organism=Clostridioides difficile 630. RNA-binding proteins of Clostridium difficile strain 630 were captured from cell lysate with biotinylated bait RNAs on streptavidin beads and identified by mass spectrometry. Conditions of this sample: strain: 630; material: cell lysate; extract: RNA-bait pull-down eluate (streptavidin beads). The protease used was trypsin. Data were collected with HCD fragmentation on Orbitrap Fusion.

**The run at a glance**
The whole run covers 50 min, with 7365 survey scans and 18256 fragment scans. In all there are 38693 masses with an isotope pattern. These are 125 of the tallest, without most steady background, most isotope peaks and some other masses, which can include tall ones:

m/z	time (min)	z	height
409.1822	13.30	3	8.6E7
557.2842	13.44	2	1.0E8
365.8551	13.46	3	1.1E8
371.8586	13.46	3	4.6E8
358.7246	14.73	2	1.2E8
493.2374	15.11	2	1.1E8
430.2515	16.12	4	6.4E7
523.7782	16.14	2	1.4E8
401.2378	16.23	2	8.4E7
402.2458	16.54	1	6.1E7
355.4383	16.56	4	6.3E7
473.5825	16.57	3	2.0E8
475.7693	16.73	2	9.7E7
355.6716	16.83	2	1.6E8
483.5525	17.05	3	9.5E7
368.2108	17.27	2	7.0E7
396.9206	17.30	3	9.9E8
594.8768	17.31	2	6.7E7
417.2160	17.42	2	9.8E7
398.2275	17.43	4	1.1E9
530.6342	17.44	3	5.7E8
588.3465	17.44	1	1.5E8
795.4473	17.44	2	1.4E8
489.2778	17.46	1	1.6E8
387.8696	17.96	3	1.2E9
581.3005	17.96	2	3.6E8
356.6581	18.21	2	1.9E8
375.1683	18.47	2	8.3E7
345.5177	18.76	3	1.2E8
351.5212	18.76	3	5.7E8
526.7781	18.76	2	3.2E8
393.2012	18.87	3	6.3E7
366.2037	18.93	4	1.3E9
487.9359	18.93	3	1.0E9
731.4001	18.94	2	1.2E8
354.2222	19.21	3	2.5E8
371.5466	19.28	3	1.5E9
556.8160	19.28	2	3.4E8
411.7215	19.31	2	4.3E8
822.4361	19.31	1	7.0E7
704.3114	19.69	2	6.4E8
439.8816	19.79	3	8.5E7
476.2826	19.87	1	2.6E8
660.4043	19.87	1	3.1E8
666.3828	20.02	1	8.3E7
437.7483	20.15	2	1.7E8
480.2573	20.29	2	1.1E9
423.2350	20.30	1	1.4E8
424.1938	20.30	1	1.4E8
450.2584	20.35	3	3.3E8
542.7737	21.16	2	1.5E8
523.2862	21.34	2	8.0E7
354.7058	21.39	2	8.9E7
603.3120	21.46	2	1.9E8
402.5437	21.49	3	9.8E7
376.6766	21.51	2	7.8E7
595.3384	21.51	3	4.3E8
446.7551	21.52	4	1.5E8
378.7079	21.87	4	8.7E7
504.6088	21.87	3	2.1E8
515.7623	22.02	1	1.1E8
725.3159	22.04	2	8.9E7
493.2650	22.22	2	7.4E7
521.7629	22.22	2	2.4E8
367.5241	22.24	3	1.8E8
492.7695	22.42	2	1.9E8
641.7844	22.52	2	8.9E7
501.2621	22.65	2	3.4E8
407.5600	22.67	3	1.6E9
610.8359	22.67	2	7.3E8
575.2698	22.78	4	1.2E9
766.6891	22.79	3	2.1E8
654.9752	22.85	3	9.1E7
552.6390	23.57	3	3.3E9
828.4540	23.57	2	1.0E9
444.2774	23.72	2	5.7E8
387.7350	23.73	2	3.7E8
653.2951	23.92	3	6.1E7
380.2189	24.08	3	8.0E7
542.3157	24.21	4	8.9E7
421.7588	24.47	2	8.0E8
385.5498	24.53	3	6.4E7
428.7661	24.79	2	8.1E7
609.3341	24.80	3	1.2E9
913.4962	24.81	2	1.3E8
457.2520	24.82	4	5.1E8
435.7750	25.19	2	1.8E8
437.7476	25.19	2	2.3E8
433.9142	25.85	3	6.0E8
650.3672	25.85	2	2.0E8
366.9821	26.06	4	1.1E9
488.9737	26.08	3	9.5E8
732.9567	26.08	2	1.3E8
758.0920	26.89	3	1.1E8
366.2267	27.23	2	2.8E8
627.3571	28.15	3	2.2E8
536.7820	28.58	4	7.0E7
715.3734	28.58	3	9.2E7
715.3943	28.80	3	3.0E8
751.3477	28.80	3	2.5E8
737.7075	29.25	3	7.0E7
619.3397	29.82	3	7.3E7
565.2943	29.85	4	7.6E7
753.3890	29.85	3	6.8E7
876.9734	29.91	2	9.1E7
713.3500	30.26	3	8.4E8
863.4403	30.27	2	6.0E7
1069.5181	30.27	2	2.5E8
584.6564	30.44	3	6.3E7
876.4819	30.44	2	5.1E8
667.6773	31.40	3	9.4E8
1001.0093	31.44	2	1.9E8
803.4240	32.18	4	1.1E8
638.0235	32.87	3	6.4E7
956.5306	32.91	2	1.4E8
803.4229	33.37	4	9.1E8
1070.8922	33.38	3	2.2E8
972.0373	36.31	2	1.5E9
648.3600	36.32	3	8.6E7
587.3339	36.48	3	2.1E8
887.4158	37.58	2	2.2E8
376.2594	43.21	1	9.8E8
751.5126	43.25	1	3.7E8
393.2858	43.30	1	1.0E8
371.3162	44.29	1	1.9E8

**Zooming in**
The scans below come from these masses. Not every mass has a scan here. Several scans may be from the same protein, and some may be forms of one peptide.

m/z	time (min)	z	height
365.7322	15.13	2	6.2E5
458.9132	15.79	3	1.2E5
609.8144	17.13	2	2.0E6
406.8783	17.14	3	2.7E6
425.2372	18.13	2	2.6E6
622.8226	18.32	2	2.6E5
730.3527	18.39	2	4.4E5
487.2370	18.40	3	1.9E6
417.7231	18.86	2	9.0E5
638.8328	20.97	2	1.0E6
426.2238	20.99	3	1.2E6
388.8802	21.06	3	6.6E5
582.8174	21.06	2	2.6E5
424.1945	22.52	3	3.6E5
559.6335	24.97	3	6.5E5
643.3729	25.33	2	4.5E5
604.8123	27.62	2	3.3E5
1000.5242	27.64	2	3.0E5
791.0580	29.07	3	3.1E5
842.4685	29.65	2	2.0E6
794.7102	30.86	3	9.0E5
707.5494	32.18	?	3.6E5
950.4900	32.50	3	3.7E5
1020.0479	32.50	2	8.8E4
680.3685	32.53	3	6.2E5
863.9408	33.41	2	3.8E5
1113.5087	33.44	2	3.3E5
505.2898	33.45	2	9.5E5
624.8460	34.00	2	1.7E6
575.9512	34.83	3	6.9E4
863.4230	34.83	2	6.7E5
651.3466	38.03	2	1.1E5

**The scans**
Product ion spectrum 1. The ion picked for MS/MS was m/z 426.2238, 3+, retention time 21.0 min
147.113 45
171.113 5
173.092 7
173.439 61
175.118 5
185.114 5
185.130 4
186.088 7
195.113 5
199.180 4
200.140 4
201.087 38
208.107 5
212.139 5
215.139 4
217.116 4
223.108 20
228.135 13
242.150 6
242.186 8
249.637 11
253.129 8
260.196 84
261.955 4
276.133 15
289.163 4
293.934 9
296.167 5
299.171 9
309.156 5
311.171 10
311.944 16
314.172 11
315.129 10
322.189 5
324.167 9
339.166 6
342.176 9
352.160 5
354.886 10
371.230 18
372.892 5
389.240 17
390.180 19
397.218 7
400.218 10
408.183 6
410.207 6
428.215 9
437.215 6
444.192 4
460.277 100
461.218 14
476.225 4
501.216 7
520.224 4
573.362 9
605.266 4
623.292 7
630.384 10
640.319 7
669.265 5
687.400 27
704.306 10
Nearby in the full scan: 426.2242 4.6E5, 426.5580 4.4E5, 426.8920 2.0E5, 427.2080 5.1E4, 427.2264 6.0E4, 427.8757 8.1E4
Possible identities:
1. M(+15.99)KNAEGGIAELK (99%)
Protein: Cell division protein FtsZ (ftsZ, Q182X9)
Labelled peaks:
y4	460.277
y2	260.196
y1	147.113
int. AE	201.087
y7	687.400
b3	390.180
y3-H2O	371.230
y3	389.240
b4	461.218
int. GGI	228.135
int. IAE	314.172
y6	630.384
int. NAE	315.129
b7	704.306
y8-NH3^2	400.218
int. GGIA	299.171
y5	573.362
y2-H2O	242.186
int. AE-CO	173.092
int. NA	186.088
b4-CH4SO	397.218
int. GIA	242.150
b2-CH4SO	212.139
int. GI	171.113
int. IA	185.130
b4-NH3	444.192

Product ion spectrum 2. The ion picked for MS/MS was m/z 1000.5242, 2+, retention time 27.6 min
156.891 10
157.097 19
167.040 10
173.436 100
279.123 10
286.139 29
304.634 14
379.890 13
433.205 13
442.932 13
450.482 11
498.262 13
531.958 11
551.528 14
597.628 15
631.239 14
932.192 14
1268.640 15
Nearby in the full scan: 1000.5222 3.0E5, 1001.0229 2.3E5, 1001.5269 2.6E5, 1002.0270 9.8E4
Possible identities:
1. GVEFISVNTDKQALYTSK (90%)
Protein: Cell division protein FtsZ (ftsZ, Q182X9)
Labelled peaks:
b3	286.139
b2	157.097
y11	1268.640
b4	433.205
y4	498.262

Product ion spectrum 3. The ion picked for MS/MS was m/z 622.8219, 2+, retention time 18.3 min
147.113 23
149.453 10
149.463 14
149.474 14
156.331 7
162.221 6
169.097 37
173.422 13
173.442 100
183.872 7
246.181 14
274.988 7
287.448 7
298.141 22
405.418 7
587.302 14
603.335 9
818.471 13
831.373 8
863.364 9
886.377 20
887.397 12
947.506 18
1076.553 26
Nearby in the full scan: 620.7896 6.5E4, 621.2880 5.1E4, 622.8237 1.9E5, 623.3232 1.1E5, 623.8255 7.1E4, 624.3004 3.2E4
Possible identities:
1. (+26.02)-AAEESKDEIVK (60%)
2. other (40%)
Protein: Cell division protein FtsZ (ftsZ, Q182X9), if the peptide is right
Labelled peaks:
b2	169.097
y9	1076.553
y1	147.113
b3	298.141
b8	886.377
y8	947.506
y2	246.181
y7	818.471
y5	603.335

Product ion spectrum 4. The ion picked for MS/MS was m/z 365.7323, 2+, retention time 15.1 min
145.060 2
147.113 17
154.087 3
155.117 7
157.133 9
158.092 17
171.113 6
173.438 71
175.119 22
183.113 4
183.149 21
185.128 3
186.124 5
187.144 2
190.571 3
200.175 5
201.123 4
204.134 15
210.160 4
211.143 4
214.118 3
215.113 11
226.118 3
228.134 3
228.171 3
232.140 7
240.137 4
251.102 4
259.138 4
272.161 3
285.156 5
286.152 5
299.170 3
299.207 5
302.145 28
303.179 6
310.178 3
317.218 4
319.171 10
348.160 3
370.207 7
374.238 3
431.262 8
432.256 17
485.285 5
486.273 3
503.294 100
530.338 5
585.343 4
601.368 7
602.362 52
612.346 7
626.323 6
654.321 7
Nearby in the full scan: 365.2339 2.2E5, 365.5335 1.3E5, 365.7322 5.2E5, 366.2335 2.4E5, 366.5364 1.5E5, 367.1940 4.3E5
Possible identities:
1. KVAISGR (99%)
Protein: Ribonuclease J (rnj, Q18BF6)
Labelled peaks:
y5	503.294
y6	602.362
y3-NH3	302.145
y1	175.119
y1-NH3	158.092
y4	432.256
y2-NH3	215.113
y3	319.171
int. AI-CO	157.133
y2	232.140
int. VA	171.113
b3	299.207
a2	200.175
y5-H2O	485.285
b2-H2O	210.160
int. IS	201.123
int. IS-H2O	183.113
b2-NH3	211.143
int. AIS	272.161
int. AI	185.128
b2	228.171
int. SG	145.060

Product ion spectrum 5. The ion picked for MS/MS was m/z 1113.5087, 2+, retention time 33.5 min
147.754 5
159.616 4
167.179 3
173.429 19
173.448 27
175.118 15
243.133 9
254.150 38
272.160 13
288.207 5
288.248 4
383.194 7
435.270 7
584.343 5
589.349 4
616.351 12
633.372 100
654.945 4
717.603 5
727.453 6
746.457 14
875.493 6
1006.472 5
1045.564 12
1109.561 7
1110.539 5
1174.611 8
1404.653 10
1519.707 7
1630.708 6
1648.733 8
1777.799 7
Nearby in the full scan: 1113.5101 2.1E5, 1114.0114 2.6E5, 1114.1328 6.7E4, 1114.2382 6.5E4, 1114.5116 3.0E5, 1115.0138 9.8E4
Possible identities:
1. ASIIEEDDDESM(+15.99)EIPTFLR (90%)
Protein: Cell division protein FtsZ (ftsZ, Q182X9)
Labelled peaks:
y5	633.372
b3-H2O	254.150
y1	175.118
y6	746.457
b3	272.160
y5-NH3	616.351
y9-CH4SO	1045.564
y12-CH4SO	1404.653
int. IE	243.133
y14-CH4SO	1648.733
y10-CH4SO	1174.611
y3	435.270
y9	1109.561
y7	875.493
y2	288.207

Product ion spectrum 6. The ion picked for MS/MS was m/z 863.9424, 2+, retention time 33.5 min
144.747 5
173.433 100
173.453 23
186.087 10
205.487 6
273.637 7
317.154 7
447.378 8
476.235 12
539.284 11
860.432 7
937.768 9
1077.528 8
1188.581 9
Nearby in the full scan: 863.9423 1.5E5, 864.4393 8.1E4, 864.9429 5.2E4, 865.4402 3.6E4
Possible identities:
1. (-17.03)-QAVKEIEEEVIAEEK (60%)
2. other (40%)
Protein: Cell division protein FtsZ (ftsZ, Q182X9), if the peptide is right
Labelled peaks:
y4	476.235
b5	539.284
y10	1188.581

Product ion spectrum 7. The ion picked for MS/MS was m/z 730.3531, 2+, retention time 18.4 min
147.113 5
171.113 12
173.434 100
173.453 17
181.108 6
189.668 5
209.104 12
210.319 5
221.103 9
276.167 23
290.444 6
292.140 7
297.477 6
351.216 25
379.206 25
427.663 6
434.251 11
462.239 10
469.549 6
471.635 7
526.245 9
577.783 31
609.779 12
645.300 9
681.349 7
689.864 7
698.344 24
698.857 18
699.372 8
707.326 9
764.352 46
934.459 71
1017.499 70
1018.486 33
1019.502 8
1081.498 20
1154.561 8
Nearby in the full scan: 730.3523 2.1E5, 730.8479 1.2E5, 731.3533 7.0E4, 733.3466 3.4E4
Possible identities:
1. GLAHM(+15.99)GIGSASGETR (99%)
Protein: Cell division protein FtsZ (ftsZ, Q182X9)
Labelled peaks:
y10	934.459
y11-CH4SO	1017.499
y8	764.352
y12-CH4SO^2	577.783
a4	351.216
b4	379.206
y2	276.167
y11	1081.498
y12^2	609.779
b2	171.113
y13^2	645.300
y7	707.326
b5	526.245
y12-CH4SO	1154.561

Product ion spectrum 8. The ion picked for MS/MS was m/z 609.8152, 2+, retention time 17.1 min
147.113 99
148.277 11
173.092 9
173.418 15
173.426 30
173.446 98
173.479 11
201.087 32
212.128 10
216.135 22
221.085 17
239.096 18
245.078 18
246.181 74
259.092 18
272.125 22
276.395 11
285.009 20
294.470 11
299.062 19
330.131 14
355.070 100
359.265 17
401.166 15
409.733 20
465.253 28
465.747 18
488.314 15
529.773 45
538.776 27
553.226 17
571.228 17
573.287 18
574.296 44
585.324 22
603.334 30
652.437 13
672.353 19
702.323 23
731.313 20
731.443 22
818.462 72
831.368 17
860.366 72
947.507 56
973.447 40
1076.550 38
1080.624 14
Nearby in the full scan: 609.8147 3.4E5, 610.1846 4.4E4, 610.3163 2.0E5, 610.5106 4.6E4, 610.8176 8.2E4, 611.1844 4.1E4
Possible identities:
1. AAEESKDEIVK (99%)
Protein: Cell division protein FtsZ (ftsZ, Q182X9)
Labelled peaks:
y1	147.113
y2	246.181
b8	860.366
y7	818.462
y8	947.507
y9-H2O^2	529.773
y10^2	574.296
b9	973.447
y9	1076.550
int. AE	201.087
y5	603.334
y8-H2O^2	465.253
y9^2	538.776
y5-H2O	585.324
int. SK	216.135
b3	272.125
y7^2	409.733
b7	731.313
int. EE	259.092
y8-NH3^2	465.747
int. DE	245.078
y3	359.265
b4	401.166
y4	488.314
int. AEE	330.131
int. AE-CO	173.092

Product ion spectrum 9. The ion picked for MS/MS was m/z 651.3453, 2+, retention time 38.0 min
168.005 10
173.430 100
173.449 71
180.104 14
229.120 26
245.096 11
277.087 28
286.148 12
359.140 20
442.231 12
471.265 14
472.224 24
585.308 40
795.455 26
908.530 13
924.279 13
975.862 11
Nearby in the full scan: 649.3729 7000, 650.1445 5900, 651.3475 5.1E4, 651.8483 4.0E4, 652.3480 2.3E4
Possible identities:
1. NPM(+15.99)ILPIIM(+15.99)EV (99%)
Protein: Ribonuclease J (rnj, Q18BF6)
Labelled peaks:
b5	585.308
y2-H2O	229.120
b4	472.224
b3	359.140
int. PM(+15.99)IL	471.265
b8	908.530

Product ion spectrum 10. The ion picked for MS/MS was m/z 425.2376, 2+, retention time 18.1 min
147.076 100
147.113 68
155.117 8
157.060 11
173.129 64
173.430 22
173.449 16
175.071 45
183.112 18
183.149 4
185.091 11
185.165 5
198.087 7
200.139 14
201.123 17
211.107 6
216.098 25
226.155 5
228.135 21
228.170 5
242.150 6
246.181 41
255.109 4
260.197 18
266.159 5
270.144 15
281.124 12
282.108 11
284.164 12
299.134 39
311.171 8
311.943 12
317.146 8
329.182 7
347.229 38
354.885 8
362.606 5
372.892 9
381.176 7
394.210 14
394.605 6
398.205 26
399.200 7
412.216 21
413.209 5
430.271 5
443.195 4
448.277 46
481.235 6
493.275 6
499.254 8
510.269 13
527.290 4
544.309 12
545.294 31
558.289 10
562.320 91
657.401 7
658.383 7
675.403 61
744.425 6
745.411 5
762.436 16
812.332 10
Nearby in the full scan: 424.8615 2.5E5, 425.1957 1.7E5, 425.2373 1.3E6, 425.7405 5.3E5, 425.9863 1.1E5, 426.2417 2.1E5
Possible identities:
1. SSLNTTVK (99%)
Protein: Cell division protein FtsZ (ftsZ, Q182X9)
Labelled peaks:
a2	147.076
y5	562.320
y1	147.113
int. SL-CO	173.129
y6	675.403
y4	448.277
b2	175.071
y2	246.181
int. NTT-H2O	299.134
y3	347.229
y5-NH3	545.294
int. NT	216.098
int. LN	228.135
int. SL-H2O	183.112
int. SL	201.123
y7	762.436
b3-H2O	270.144
int. LN-CO	200.139
y5-H2O	544.309
b2-H2O	157.060
int. LNT-H2O	311.171
int. NTT	317.146
int. LNT	329.182
y6-NH3	658.383
int. NT-H2O	198.087
y7-H2O	744.425
y7-NH3	745.411
y2-H2O	228.170

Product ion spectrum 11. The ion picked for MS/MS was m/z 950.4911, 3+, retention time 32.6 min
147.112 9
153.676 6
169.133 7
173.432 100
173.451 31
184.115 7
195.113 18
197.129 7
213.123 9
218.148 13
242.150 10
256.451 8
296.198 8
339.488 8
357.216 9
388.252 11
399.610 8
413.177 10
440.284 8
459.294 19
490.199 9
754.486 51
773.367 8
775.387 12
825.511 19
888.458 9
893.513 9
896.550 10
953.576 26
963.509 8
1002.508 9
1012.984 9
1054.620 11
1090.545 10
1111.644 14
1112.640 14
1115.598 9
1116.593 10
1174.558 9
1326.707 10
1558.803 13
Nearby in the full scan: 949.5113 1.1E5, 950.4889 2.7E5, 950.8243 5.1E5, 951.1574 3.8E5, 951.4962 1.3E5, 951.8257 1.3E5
Possible identities:
1. LLQGADM(+15.99)VFVTAGM(+15.99)GGGTGTGAAPVVAGLAK (90%)
Protein: Cell division protein FtsZ (ftsZ, Q182X9)
Labelled peaks:
y8	754.486
y11	953.576
y5	459.294
y9	825.511
y13 isotope	1112.640
y13	1111.644
y2	218.148
y4	388.252
y12	1054.620
y16	1326.707
b10	1090.545
y10	896.550
int. AGL	242.150
y1	147.112
b11-NH3	1174.558
int. PVV	296.198

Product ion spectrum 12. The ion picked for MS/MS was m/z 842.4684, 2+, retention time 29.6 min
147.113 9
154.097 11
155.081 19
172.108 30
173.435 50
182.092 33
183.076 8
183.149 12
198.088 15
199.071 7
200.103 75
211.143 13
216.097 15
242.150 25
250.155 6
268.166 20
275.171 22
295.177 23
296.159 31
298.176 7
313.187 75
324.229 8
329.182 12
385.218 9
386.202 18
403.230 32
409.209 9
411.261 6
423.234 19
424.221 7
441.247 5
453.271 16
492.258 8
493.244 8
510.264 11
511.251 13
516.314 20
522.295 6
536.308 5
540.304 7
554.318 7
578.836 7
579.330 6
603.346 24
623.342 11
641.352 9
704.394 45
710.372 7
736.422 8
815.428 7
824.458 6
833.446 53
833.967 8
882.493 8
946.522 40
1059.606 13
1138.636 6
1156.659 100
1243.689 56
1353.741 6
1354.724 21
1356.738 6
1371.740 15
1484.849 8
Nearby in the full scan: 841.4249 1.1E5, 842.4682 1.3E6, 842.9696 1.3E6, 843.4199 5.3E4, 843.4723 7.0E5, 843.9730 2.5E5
Possible identities:
1. QAIQSPLLETSIQGAK (99%)
Protein: Cell division protein FtsZ (ftsZ, Q182X9)
Labelled peaks:
y11	1156.659
b3	313.187
b2	200.103
y12	1243.689
y7	704.394
y9	946.522
b2-H2O	182.092
y4	403.230
b3-NH3	296.159
a2	172.108
int. IQ	242.150
y6	603.346
b3-H2O	295.177
y3	275.171
y13-NH3	1354.724
y5	516.314
b4-H2O	423.234
y4-NH3	386.202
int. PLLE	453.271
int. QS	216.097
y13	1371.740
int. QS-H2O	198.088
y10	1059.606
b5-NH3	511.251
int. PL	211.143
int. IQS	329.182
int. PL-CO	183.149
b5-H2O	510.264
y4-H2O	385.218
int. PLLETS	641.352
y1	147.113
int. PLL	324.229
b2-NH3	183.076
y11^2	578.836
int. PLLET	554.318
y8-H2O	815.428
int. SPL	298.176
b4-NH3	424.221
int. SPLL	411.261
y13-H2O	1353.741
b4	441.247

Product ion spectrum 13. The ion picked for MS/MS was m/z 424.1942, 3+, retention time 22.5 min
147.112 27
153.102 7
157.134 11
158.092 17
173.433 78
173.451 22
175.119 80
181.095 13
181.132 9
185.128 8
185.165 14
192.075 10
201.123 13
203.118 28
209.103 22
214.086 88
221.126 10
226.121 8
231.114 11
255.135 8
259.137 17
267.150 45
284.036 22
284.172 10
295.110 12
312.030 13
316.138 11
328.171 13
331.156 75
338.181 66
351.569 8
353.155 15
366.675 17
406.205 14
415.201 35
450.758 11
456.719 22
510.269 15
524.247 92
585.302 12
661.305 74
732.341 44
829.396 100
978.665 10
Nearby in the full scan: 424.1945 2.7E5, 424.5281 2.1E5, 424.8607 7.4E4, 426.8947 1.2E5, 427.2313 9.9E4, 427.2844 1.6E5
Possible identities:
1. FFM(+15.99)PAHGEYR (99%)
Protein: Ribonuclease J (rnj, Q18BF6)
Labelled peaks:
y7	829.396
y4	524.247
y1	175.119
y5^2	331.156
y5	661.305
y2	338.181
a2	267.150
y6	732.341
y7^2	415.201
int. AH	209.103
y6^2	366.675
y1-NH3	158.092
int. FM(+15.99)	295.110

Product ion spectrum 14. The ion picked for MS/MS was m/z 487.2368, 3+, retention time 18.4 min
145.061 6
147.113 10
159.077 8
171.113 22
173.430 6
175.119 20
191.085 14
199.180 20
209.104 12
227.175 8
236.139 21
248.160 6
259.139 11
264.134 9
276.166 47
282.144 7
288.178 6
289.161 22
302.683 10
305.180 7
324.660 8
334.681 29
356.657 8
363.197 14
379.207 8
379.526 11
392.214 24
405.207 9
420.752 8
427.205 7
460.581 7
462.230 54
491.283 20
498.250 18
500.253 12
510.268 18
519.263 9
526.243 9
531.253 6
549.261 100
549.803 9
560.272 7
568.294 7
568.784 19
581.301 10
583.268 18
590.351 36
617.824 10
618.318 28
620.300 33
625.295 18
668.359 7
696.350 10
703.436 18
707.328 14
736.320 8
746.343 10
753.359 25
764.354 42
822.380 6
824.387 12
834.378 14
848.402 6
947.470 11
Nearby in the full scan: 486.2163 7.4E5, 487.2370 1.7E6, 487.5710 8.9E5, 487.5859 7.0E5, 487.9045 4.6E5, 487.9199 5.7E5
Same neutral mass as scan 7, in a different charge state and at about the same time. Shared peaks include scan 7's b2, b4, b5, y2, y7 and y8.
Possible identities:
1. GLAHM(+15.99)GIGSASGETR (99%)
Protein: Cell division protein FtsZ (ftsZ, Q182X9)
Labelled peaks:
y5	549.261
y4	462.230
y2	276.166
y8	764.354
y6	620.300
b2	171.113
y1	175.119
a5	498.250
b6	583.268
y7	707.328
int. AH	209.104
y2-NH3	259.139
y8-H2O	746.343
b7	696.350
y3	405.207
b5	526.243
b6-CH4SO	519.263
int. SA	159.077
b4	379.207
int. GS	145.061
b9-H2O	822.380
y5-H2O	531.253

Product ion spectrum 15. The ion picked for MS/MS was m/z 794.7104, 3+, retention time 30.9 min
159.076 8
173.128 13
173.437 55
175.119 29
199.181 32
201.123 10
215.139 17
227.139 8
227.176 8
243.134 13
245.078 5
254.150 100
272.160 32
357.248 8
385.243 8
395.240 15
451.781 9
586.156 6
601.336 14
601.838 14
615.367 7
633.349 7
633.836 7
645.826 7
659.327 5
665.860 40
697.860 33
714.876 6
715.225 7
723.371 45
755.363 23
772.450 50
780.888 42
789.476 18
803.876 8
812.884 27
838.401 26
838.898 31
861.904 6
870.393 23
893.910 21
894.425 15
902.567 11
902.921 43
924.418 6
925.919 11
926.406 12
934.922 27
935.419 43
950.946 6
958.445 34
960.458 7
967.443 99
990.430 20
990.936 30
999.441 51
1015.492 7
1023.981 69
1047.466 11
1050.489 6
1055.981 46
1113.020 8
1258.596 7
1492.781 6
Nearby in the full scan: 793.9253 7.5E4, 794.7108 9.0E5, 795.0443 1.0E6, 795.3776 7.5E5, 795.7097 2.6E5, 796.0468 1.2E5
Relative to scan 5, this peptide measures about 156.11 Da heavier. Shared peaks include scan 5's b3 and y1. Shifted by that mass: that scan's y5 to 789.476 (y6 here), y6 to 902.567 (y7 here).
Possible identities:
1. ASIIEEDDDESM(+15.99)EIPTFLRR (99%)
Protein: Cell division protein FtsZ (ftsZ, Q182X9)
Labelled peaks:
b3-H2O	254.150
y16-CH4SO^2	967.443
y17-CH4SO^2	1023.981
y16^2	999.441
y6-NH3	772.450
y17^2	1055.981
y12-CH4SO^2	723.371
y15-CH4SO^2	902.921
y15^2 isotope	935.419
y13-CH4SO^2	780.888
y11-CH4SO^2	665.860
y11^2	697.860
int. II-CO	199.181
b3	272.160
y14-CH4SO^2 isotope	838.898
y16-NH3^2	990.936
y1	175.119
y13^2	812.884
y15^2	934.922
y14-CH4SO^2	838.401
y14^2	870.393
y12^2	755.363
y16-H2O^2	990.430
y6	789.476
int. IE-CO	215.139
y6^2	395.240
int. IE	243.134
int. SI-CO	173.128
y15-NH3^2	926.406
y15-H2O^2	925.919
y17-NH3^2	1047.466
y7	902.567
int. SI	201.123
y7^2	451.781
a4	357.248
int. II	227.176
b4	385.243
y13-H2O^2	803.876
b2	159.076
int. ED	245.078

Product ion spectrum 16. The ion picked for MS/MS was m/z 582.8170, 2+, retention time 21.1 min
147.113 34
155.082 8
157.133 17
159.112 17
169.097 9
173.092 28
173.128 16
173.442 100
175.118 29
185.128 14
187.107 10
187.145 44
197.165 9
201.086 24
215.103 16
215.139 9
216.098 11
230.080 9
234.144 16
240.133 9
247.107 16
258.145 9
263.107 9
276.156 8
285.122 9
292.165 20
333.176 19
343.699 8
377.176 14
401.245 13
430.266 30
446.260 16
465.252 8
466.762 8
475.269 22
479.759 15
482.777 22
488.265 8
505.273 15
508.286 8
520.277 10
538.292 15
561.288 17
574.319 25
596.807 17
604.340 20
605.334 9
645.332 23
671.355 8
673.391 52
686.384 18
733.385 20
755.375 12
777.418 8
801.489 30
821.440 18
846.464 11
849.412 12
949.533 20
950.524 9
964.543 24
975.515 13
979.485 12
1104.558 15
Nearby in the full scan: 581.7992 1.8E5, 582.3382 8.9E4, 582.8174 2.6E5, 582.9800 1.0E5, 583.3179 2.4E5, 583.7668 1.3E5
Possible identities:
1. AEYKVQIGEK (99%)
Protein: Cell division protein FtsZ (ftsZ, Q182X9)
Labelled peaks:
y6	673.391
y1	147.113
y7	801.489
a2	173.092
y5	574.319
b2	201.086
y8	964.543
y8^2	482.777
y3	333.176
y4	446.260
y9-H2O^2	538.292
y7^2	401.245
int. EYKV	520.277
y2-H2O	258.145
y2	276.156

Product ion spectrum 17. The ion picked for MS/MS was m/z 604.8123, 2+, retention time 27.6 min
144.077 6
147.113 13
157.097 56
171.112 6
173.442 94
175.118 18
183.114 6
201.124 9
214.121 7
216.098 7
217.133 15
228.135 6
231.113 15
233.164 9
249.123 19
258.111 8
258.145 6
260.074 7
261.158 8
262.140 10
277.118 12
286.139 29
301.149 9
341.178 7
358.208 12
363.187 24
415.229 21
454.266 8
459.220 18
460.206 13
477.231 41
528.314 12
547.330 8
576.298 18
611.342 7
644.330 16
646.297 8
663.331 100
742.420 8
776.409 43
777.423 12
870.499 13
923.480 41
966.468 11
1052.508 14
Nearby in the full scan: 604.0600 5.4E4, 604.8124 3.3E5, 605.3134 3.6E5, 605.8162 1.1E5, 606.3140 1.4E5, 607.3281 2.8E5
Possible identities:
1. GVEFISVNTDK (99%)
Protein: Cell division protein FtsZ (ftsZ, Q182X9)
Labelled peaks:
y6	663.331
b2	157.097
y7	776.409
y8	923.480
y4	477.231
b3	286.139
y3	363.187
int. EF-CO	249.123
y5	576.298
y4-H2O	459.220
y4-NH3	460.206
y1	147.113
int. EF	277.118
y2	262.140
int. SVN	301.149
int. IS	201.124
int. FI-CO	233.164
y6-NH3	646.297
int. FI	261.158
int. NT	216.098
int. VN	214.121
a3	258.145
int. IS-H2O	183.114

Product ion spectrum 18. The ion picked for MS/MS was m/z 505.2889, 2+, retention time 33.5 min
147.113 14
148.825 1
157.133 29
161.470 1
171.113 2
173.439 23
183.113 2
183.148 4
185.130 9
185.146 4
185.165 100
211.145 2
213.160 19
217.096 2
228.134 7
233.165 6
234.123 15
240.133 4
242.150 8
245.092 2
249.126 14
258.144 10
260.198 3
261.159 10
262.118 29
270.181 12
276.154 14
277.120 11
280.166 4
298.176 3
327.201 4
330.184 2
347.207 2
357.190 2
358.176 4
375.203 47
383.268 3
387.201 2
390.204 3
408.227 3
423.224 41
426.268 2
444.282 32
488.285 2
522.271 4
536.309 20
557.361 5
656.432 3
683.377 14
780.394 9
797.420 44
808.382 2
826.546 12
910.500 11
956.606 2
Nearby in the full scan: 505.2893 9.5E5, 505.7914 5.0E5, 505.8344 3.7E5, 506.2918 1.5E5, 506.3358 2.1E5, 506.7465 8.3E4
Possible identities:
1. VINFLFEK (99%)
Protein: Ribonuclease J (rnj, Q18BF6)
Labelled peaks:
a2	185.165
int. INF	375.203
y6	797.420
y3	423.224
int. NF	262.118
y4	536.309
b2	213.160
int. NF-CO	234.123
y5	683.377
y2	276.154
y1	147.113
int. FE	277.120
y7	910.500
y2-H2O	258.144
int. FL	261.159
y6-NH3	780.394
int. IN	228.134
int. FL-CO	233.165
int. NFLF	522.271
b3	327.201
y6-H2O^2	390.204
int. FLF	408.227
int. INFL	488.285

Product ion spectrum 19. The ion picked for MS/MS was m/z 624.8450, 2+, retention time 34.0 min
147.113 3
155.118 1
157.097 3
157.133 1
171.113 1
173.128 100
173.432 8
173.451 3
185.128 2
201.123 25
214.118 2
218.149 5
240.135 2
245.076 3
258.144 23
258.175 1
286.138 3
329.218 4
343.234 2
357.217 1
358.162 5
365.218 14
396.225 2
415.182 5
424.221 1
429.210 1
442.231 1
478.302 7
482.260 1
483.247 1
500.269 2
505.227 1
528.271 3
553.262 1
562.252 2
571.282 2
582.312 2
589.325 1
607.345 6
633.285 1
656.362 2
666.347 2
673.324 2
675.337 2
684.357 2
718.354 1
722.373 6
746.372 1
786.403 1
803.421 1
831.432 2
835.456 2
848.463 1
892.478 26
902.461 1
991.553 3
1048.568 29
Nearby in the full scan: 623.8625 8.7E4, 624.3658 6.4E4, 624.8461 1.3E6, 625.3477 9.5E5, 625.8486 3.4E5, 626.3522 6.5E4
Possible identities:
1. TVGVGLDELFAK (99%)
Protein: Ribonuclease J (rnj, Q18BF6)
Labelled peaks:
a2	173.128
y10	1048.568
y8	892.478
b2	201.123
b3	258.144
y3	365.218
y4	478.302
y6	722.373
y5	607.345
int. LDE	358.162
y2	218.149
int. GLDE	415.182
a4	329.218
int. VG	157.097
y1	147.113
int. GLD	286.138
int. DE	245.076
y9	991.553
y7	835.456
b3-H2O	240.135
b5-H2O	396.225
int. GVG	214.118
int. DELF	505.227
int. GL	171.113
b4	357.217

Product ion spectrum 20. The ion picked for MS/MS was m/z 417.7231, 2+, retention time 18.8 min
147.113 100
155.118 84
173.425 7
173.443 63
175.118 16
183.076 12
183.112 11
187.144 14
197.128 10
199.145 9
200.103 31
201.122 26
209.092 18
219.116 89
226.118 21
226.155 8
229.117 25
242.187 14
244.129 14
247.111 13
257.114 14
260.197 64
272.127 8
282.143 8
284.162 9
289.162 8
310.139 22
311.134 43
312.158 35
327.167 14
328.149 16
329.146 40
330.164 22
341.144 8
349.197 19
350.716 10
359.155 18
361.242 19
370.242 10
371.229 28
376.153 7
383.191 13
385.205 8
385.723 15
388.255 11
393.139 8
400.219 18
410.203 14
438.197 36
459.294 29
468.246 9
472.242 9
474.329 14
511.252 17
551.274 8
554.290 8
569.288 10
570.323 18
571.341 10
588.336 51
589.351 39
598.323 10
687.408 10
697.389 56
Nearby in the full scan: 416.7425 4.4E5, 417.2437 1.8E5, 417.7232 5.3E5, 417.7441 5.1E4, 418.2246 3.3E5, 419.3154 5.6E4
Possible identities:
1. M(+15.99)VEAQLK (99%)
Protein: Cell division protein FtsZ (ftsZ, Q182X9)
Labelled peaks:
y1	147.113
a2	219.116
y2	260.197
y5	588.336
int. EAQ-H2O	311.134
int. EAQ	329.146
b3-CH4SO	312.158
y4	459.294
y3-NH3	371.229
y5-H2O	570.323
b5-CH4SO	511.252
precursor-CH4SO^2	385.723
y2-H2O	242.187
b2	247.111
b4-CH4SO	383.191
b2-CH4SO	183.112
y3	388.255
y3-H2O	370.242
y6	687.408
b3	376.153

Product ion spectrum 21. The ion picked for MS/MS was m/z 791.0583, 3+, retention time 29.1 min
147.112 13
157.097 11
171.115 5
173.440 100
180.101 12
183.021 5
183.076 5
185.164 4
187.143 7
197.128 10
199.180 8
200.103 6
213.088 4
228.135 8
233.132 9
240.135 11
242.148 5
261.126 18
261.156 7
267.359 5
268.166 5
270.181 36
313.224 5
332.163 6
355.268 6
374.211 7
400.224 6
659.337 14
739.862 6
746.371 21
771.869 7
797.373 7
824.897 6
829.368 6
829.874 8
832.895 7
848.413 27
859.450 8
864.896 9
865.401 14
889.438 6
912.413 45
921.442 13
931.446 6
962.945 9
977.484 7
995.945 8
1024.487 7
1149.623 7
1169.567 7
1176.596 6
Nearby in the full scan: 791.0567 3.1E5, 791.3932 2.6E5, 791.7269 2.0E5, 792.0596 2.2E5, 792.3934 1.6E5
Possible identities:
1. GVLLM(+15.99)LADSTNAEKPGFTM(+15.99)SEK (90%)
Protein: Ribonuclease J (rnj, Q18BF6)
Labelled peaks:
y8	912.413
b3	270.181
y8-CH4SO	848.413
y16^2 isotope	865.401
y17^2	921.442
y1	147.112
b2	157.097
y16^2	864.896
y15^2 isotope	829.874
int. LLM(+15.99)	374.211
y15-CH4SO^2	797.373
y14^2	771.869
y16-CH4SO^2	832.895
y10	1169.567
int. M(+15.99)LA	332.163
y17-CH4SO^2	889.438
y14-CH4SO^2	739.862
y15^2	829.368
y11-CH4SO	1176.596

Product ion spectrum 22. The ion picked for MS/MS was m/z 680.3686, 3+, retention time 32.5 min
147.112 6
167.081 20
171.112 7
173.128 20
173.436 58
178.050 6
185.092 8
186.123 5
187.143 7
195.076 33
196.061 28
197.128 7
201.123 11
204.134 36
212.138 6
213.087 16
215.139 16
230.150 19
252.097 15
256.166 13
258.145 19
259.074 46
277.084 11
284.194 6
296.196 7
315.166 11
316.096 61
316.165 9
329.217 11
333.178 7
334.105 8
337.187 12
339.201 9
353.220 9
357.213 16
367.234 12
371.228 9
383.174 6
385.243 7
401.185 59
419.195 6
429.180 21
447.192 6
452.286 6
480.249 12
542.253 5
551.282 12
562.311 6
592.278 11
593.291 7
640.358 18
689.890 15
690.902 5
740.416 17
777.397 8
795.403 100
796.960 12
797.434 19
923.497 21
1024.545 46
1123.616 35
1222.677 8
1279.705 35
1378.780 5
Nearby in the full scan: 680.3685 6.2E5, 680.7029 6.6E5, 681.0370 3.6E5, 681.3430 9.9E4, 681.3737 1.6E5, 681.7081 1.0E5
Possible identities:
1. EM(+15.99)GILTVGVVTKPFAFEGK (99%)
Protein: Cell division protein FtsZ (ftsZ, Q182X9)
Labelled peaks:
y7	795.403
b3-H2O	316.096
b2-H2O	259.074
y9	1024.545
y2	204.134
y12	1279.705
y10	1123.616
b4-H2O	429.180
y8	923.497
int. TV-CO	173.128
int. TK	230.150
int. TVG	258.145
y12^2	640.358
y14^2	740.416
int. TVGV	357.213
int. LT	215.139
b2-CH4SO	213.087
y13^2	689.890
int. VGV	256.166
y4	480.249
y5	551.282
y15^2	796.960
int. TV	201.123
y3-H2O	315.166
b2	277.084
int. PFAFE	592.278
int. VTK	329.217
int. PFA	316.165
int. LTVG	371.228
b3	334.105
y11	1222.677
y7-H2O	777.397
int. GILT	385.243
int. GI	171.112
int. LT-CO	187.143
int. LT-H2O	197.128
y3	333.178
b4	447.192
y1	147.112
y10^2	562.311
a4	419.195
int. TK-H2O	212.138
int. GIL	284.194
y2-H2O	186.123
y13	1378.780

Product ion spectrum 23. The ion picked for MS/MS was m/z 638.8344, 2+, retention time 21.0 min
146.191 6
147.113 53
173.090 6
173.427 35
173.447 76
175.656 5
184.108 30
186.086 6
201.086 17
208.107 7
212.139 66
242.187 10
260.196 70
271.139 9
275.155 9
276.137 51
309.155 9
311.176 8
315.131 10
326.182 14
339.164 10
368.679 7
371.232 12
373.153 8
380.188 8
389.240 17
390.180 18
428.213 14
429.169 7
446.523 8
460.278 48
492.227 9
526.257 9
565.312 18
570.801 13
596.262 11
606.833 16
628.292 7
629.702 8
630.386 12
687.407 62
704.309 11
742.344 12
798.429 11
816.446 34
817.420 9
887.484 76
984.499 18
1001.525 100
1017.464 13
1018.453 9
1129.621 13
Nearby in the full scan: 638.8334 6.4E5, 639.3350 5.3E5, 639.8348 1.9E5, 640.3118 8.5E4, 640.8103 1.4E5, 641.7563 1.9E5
The same neutral mass as scan 1, at another charge and at about the same time. The peaks in common include scan 1's b3, b7, y1, y2, y3, y4, y6 and y7.
Possible identities:
1. M(+15.99)KNAEGGIAELK (99%)
Protein: Cell division protein FtsZ (ftsZ, Q182X9)
Labelled peaks:
y10	1001.525
y9	887.484
y2	260.196
b2-CH4SO	212.139
y7	687.407
y1	147.113
b2	276.137
y4	460.278
y8	816.446
b3	390.180
y11^2	565.312
y10-NH3	984.499
int. AE	201.086
y3	389.240
precursor-CH4SO^2	606.833
b3-CH4SO	326.182
y11	1129.621
b10	1017.464
y3-H2O	371.232
y6	630.386
y8-H2O	798.429
b7	704.309
int. NAE	315.131
y2-H2O	242.187
b3-NH3	373.153
int. NA	186.086
int. AE-CO	173.090

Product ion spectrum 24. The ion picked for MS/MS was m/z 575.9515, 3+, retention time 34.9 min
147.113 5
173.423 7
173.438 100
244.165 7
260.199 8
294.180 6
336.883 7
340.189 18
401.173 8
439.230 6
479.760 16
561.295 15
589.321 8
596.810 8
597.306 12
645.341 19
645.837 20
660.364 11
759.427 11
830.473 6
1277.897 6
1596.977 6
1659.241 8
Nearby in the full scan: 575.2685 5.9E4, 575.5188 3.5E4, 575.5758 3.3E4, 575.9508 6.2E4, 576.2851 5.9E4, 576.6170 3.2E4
Possible identities:
1. NTSM(+15.99)LDAFAVADDVLK (90%)
Protein: Cell division protein FtsZ (ftsZ, Q182X9)
Labelled peaks:
y7	759.427
y6	660.364
y2	260.199
y5	589.321
y8	830.473
y1	147.113

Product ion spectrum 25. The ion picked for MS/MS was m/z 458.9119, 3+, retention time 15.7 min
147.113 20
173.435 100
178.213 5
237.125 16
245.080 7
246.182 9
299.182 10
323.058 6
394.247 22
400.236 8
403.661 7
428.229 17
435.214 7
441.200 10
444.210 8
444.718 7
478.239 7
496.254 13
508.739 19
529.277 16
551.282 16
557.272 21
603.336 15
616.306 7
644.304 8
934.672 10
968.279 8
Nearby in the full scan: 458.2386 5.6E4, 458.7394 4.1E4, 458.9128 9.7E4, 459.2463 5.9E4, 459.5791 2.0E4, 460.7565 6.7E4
Against scan 8, this peptide measures about 156.10 Da heavier. The peaks in common include that scan's y1, y2 and y5. Moved by the same mass: that scan's b3 to 428.229 (b4 here), b4 to 557.272 (b5 here).
Possible identities:
1. RAAEESKDEIVK (99%)
Protein: Cell division protein FtsZ (ftsZ, Q182X9)
Labelled peaks:
b5	557.272
y1	147.113
b9^2	508.739
b4	428.229
a5	529.277
y5	603.336
b3	299.182
y2	246.182
b8^2	444.210
b6	644.304
b8-H2O^2	435.214
a6	616.306

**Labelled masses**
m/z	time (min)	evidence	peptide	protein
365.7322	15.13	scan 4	KVAISGR	rnj
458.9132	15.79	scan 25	RAAEESKDEIVK	ftsZ
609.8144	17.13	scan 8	AAEESKDEIVK	ftsZ
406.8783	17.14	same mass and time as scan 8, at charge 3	AAEESKDEIVK	ftsZ
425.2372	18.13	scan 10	SSLNTTVK	ftsZ
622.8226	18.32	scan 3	(+26.02)-AAEESKDEIVK (uncertain)	ftsZ, if the peptide is right
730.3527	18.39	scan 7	GLAHM(+15.99)GIGSASGETR	ftsZ
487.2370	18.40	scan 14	GLAHM(+15.99)GIGSASGETR	ftsZ
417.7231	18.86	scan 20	M(+15.99)VEAQLK	ftsZ
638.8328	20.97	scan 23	M(+15.99)KNAEGGIAELK	ftsZ
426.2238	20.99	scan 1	M(+15.99)KNAEGGIAELK	ftsZ
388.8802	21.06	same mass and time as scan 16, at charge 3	AEYKVQIGEK	ftsZ
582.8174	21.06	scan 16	AEYKVQIGEK	ftsZ
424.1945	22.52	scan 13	FFM(+15.99)PAHGEYR	rnj
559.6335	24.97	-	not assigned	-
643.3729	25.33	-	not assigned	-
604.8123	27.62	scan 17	GVEFISVNTDK	ftsZ
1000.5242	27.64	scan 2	GVEFISVNTDKQALYTSK	ftsZ
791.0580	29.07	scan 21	GVLLM(+15.99)LADSTNAEKPGFTM(+15.99)SEK	rnj
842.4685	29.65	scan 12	QAIQSPLLETSIQGAK	ftsZ
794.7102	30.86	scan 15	ASIIEEDDDESM(+15.99)EIPTFLRR	ftsZ
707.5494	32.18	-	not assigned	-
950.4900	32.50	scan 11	LLQGADM(+15.99)VFVTAGM(+15.99)GGGTGTGAAPVVAGLAK	ftsZ
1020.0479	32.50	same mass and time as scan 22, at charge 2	EM(+15.99)GILTVGVVTKPFAFEGK	ftsZ
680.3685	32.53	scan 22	EM(+15.99)GILTVGVVTKPFAFEGK	ftsZ
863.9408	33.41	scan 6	(-17.03)-QAVKEIEEEVIAEEK (uncertain)	ftsZ, if the peptide is right
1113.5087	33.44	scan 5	ASIIEEDDDESM(+15.99)EIPTFLR	ftsZ
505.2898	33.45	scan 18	VINFLFEK	rnj
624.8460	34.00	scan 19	TVGVGLDELFAK	rnj
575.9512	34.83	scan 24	NTSM(+15.99)LDAFAVADDVLK	ftsZ
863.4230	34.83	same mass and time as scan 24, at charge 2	NTSM(+15.99)LDAFAVADDVLK	ftsZ
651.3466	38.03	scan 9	NPM(+15.99)ILPIIM(+15.99)EV	rnj

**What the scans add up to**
- Scans 1, 2, 5, 7, 8, 10, 11, 12, 14, 15, 16, 17, 20, 22, 23, 24 and 25: 15 peptides of Cell division protein FtsZ (ftsZ, Q182X9). These scans cover residues 31-65, 81-142, 145-156, 177-192, 223-237, 244-259, 336-343 and 365-384 of its 386 residues. Scans 3 and 6 may belong here too.
- Scans 4, 9, 13, 18, 19 and 21: 6 peptides of Ribonuclease J (rnj, Q18BF6). These scans cover residues 190-223, 254-260, 347-354, 388-397 and 548-558 of its 558 residues.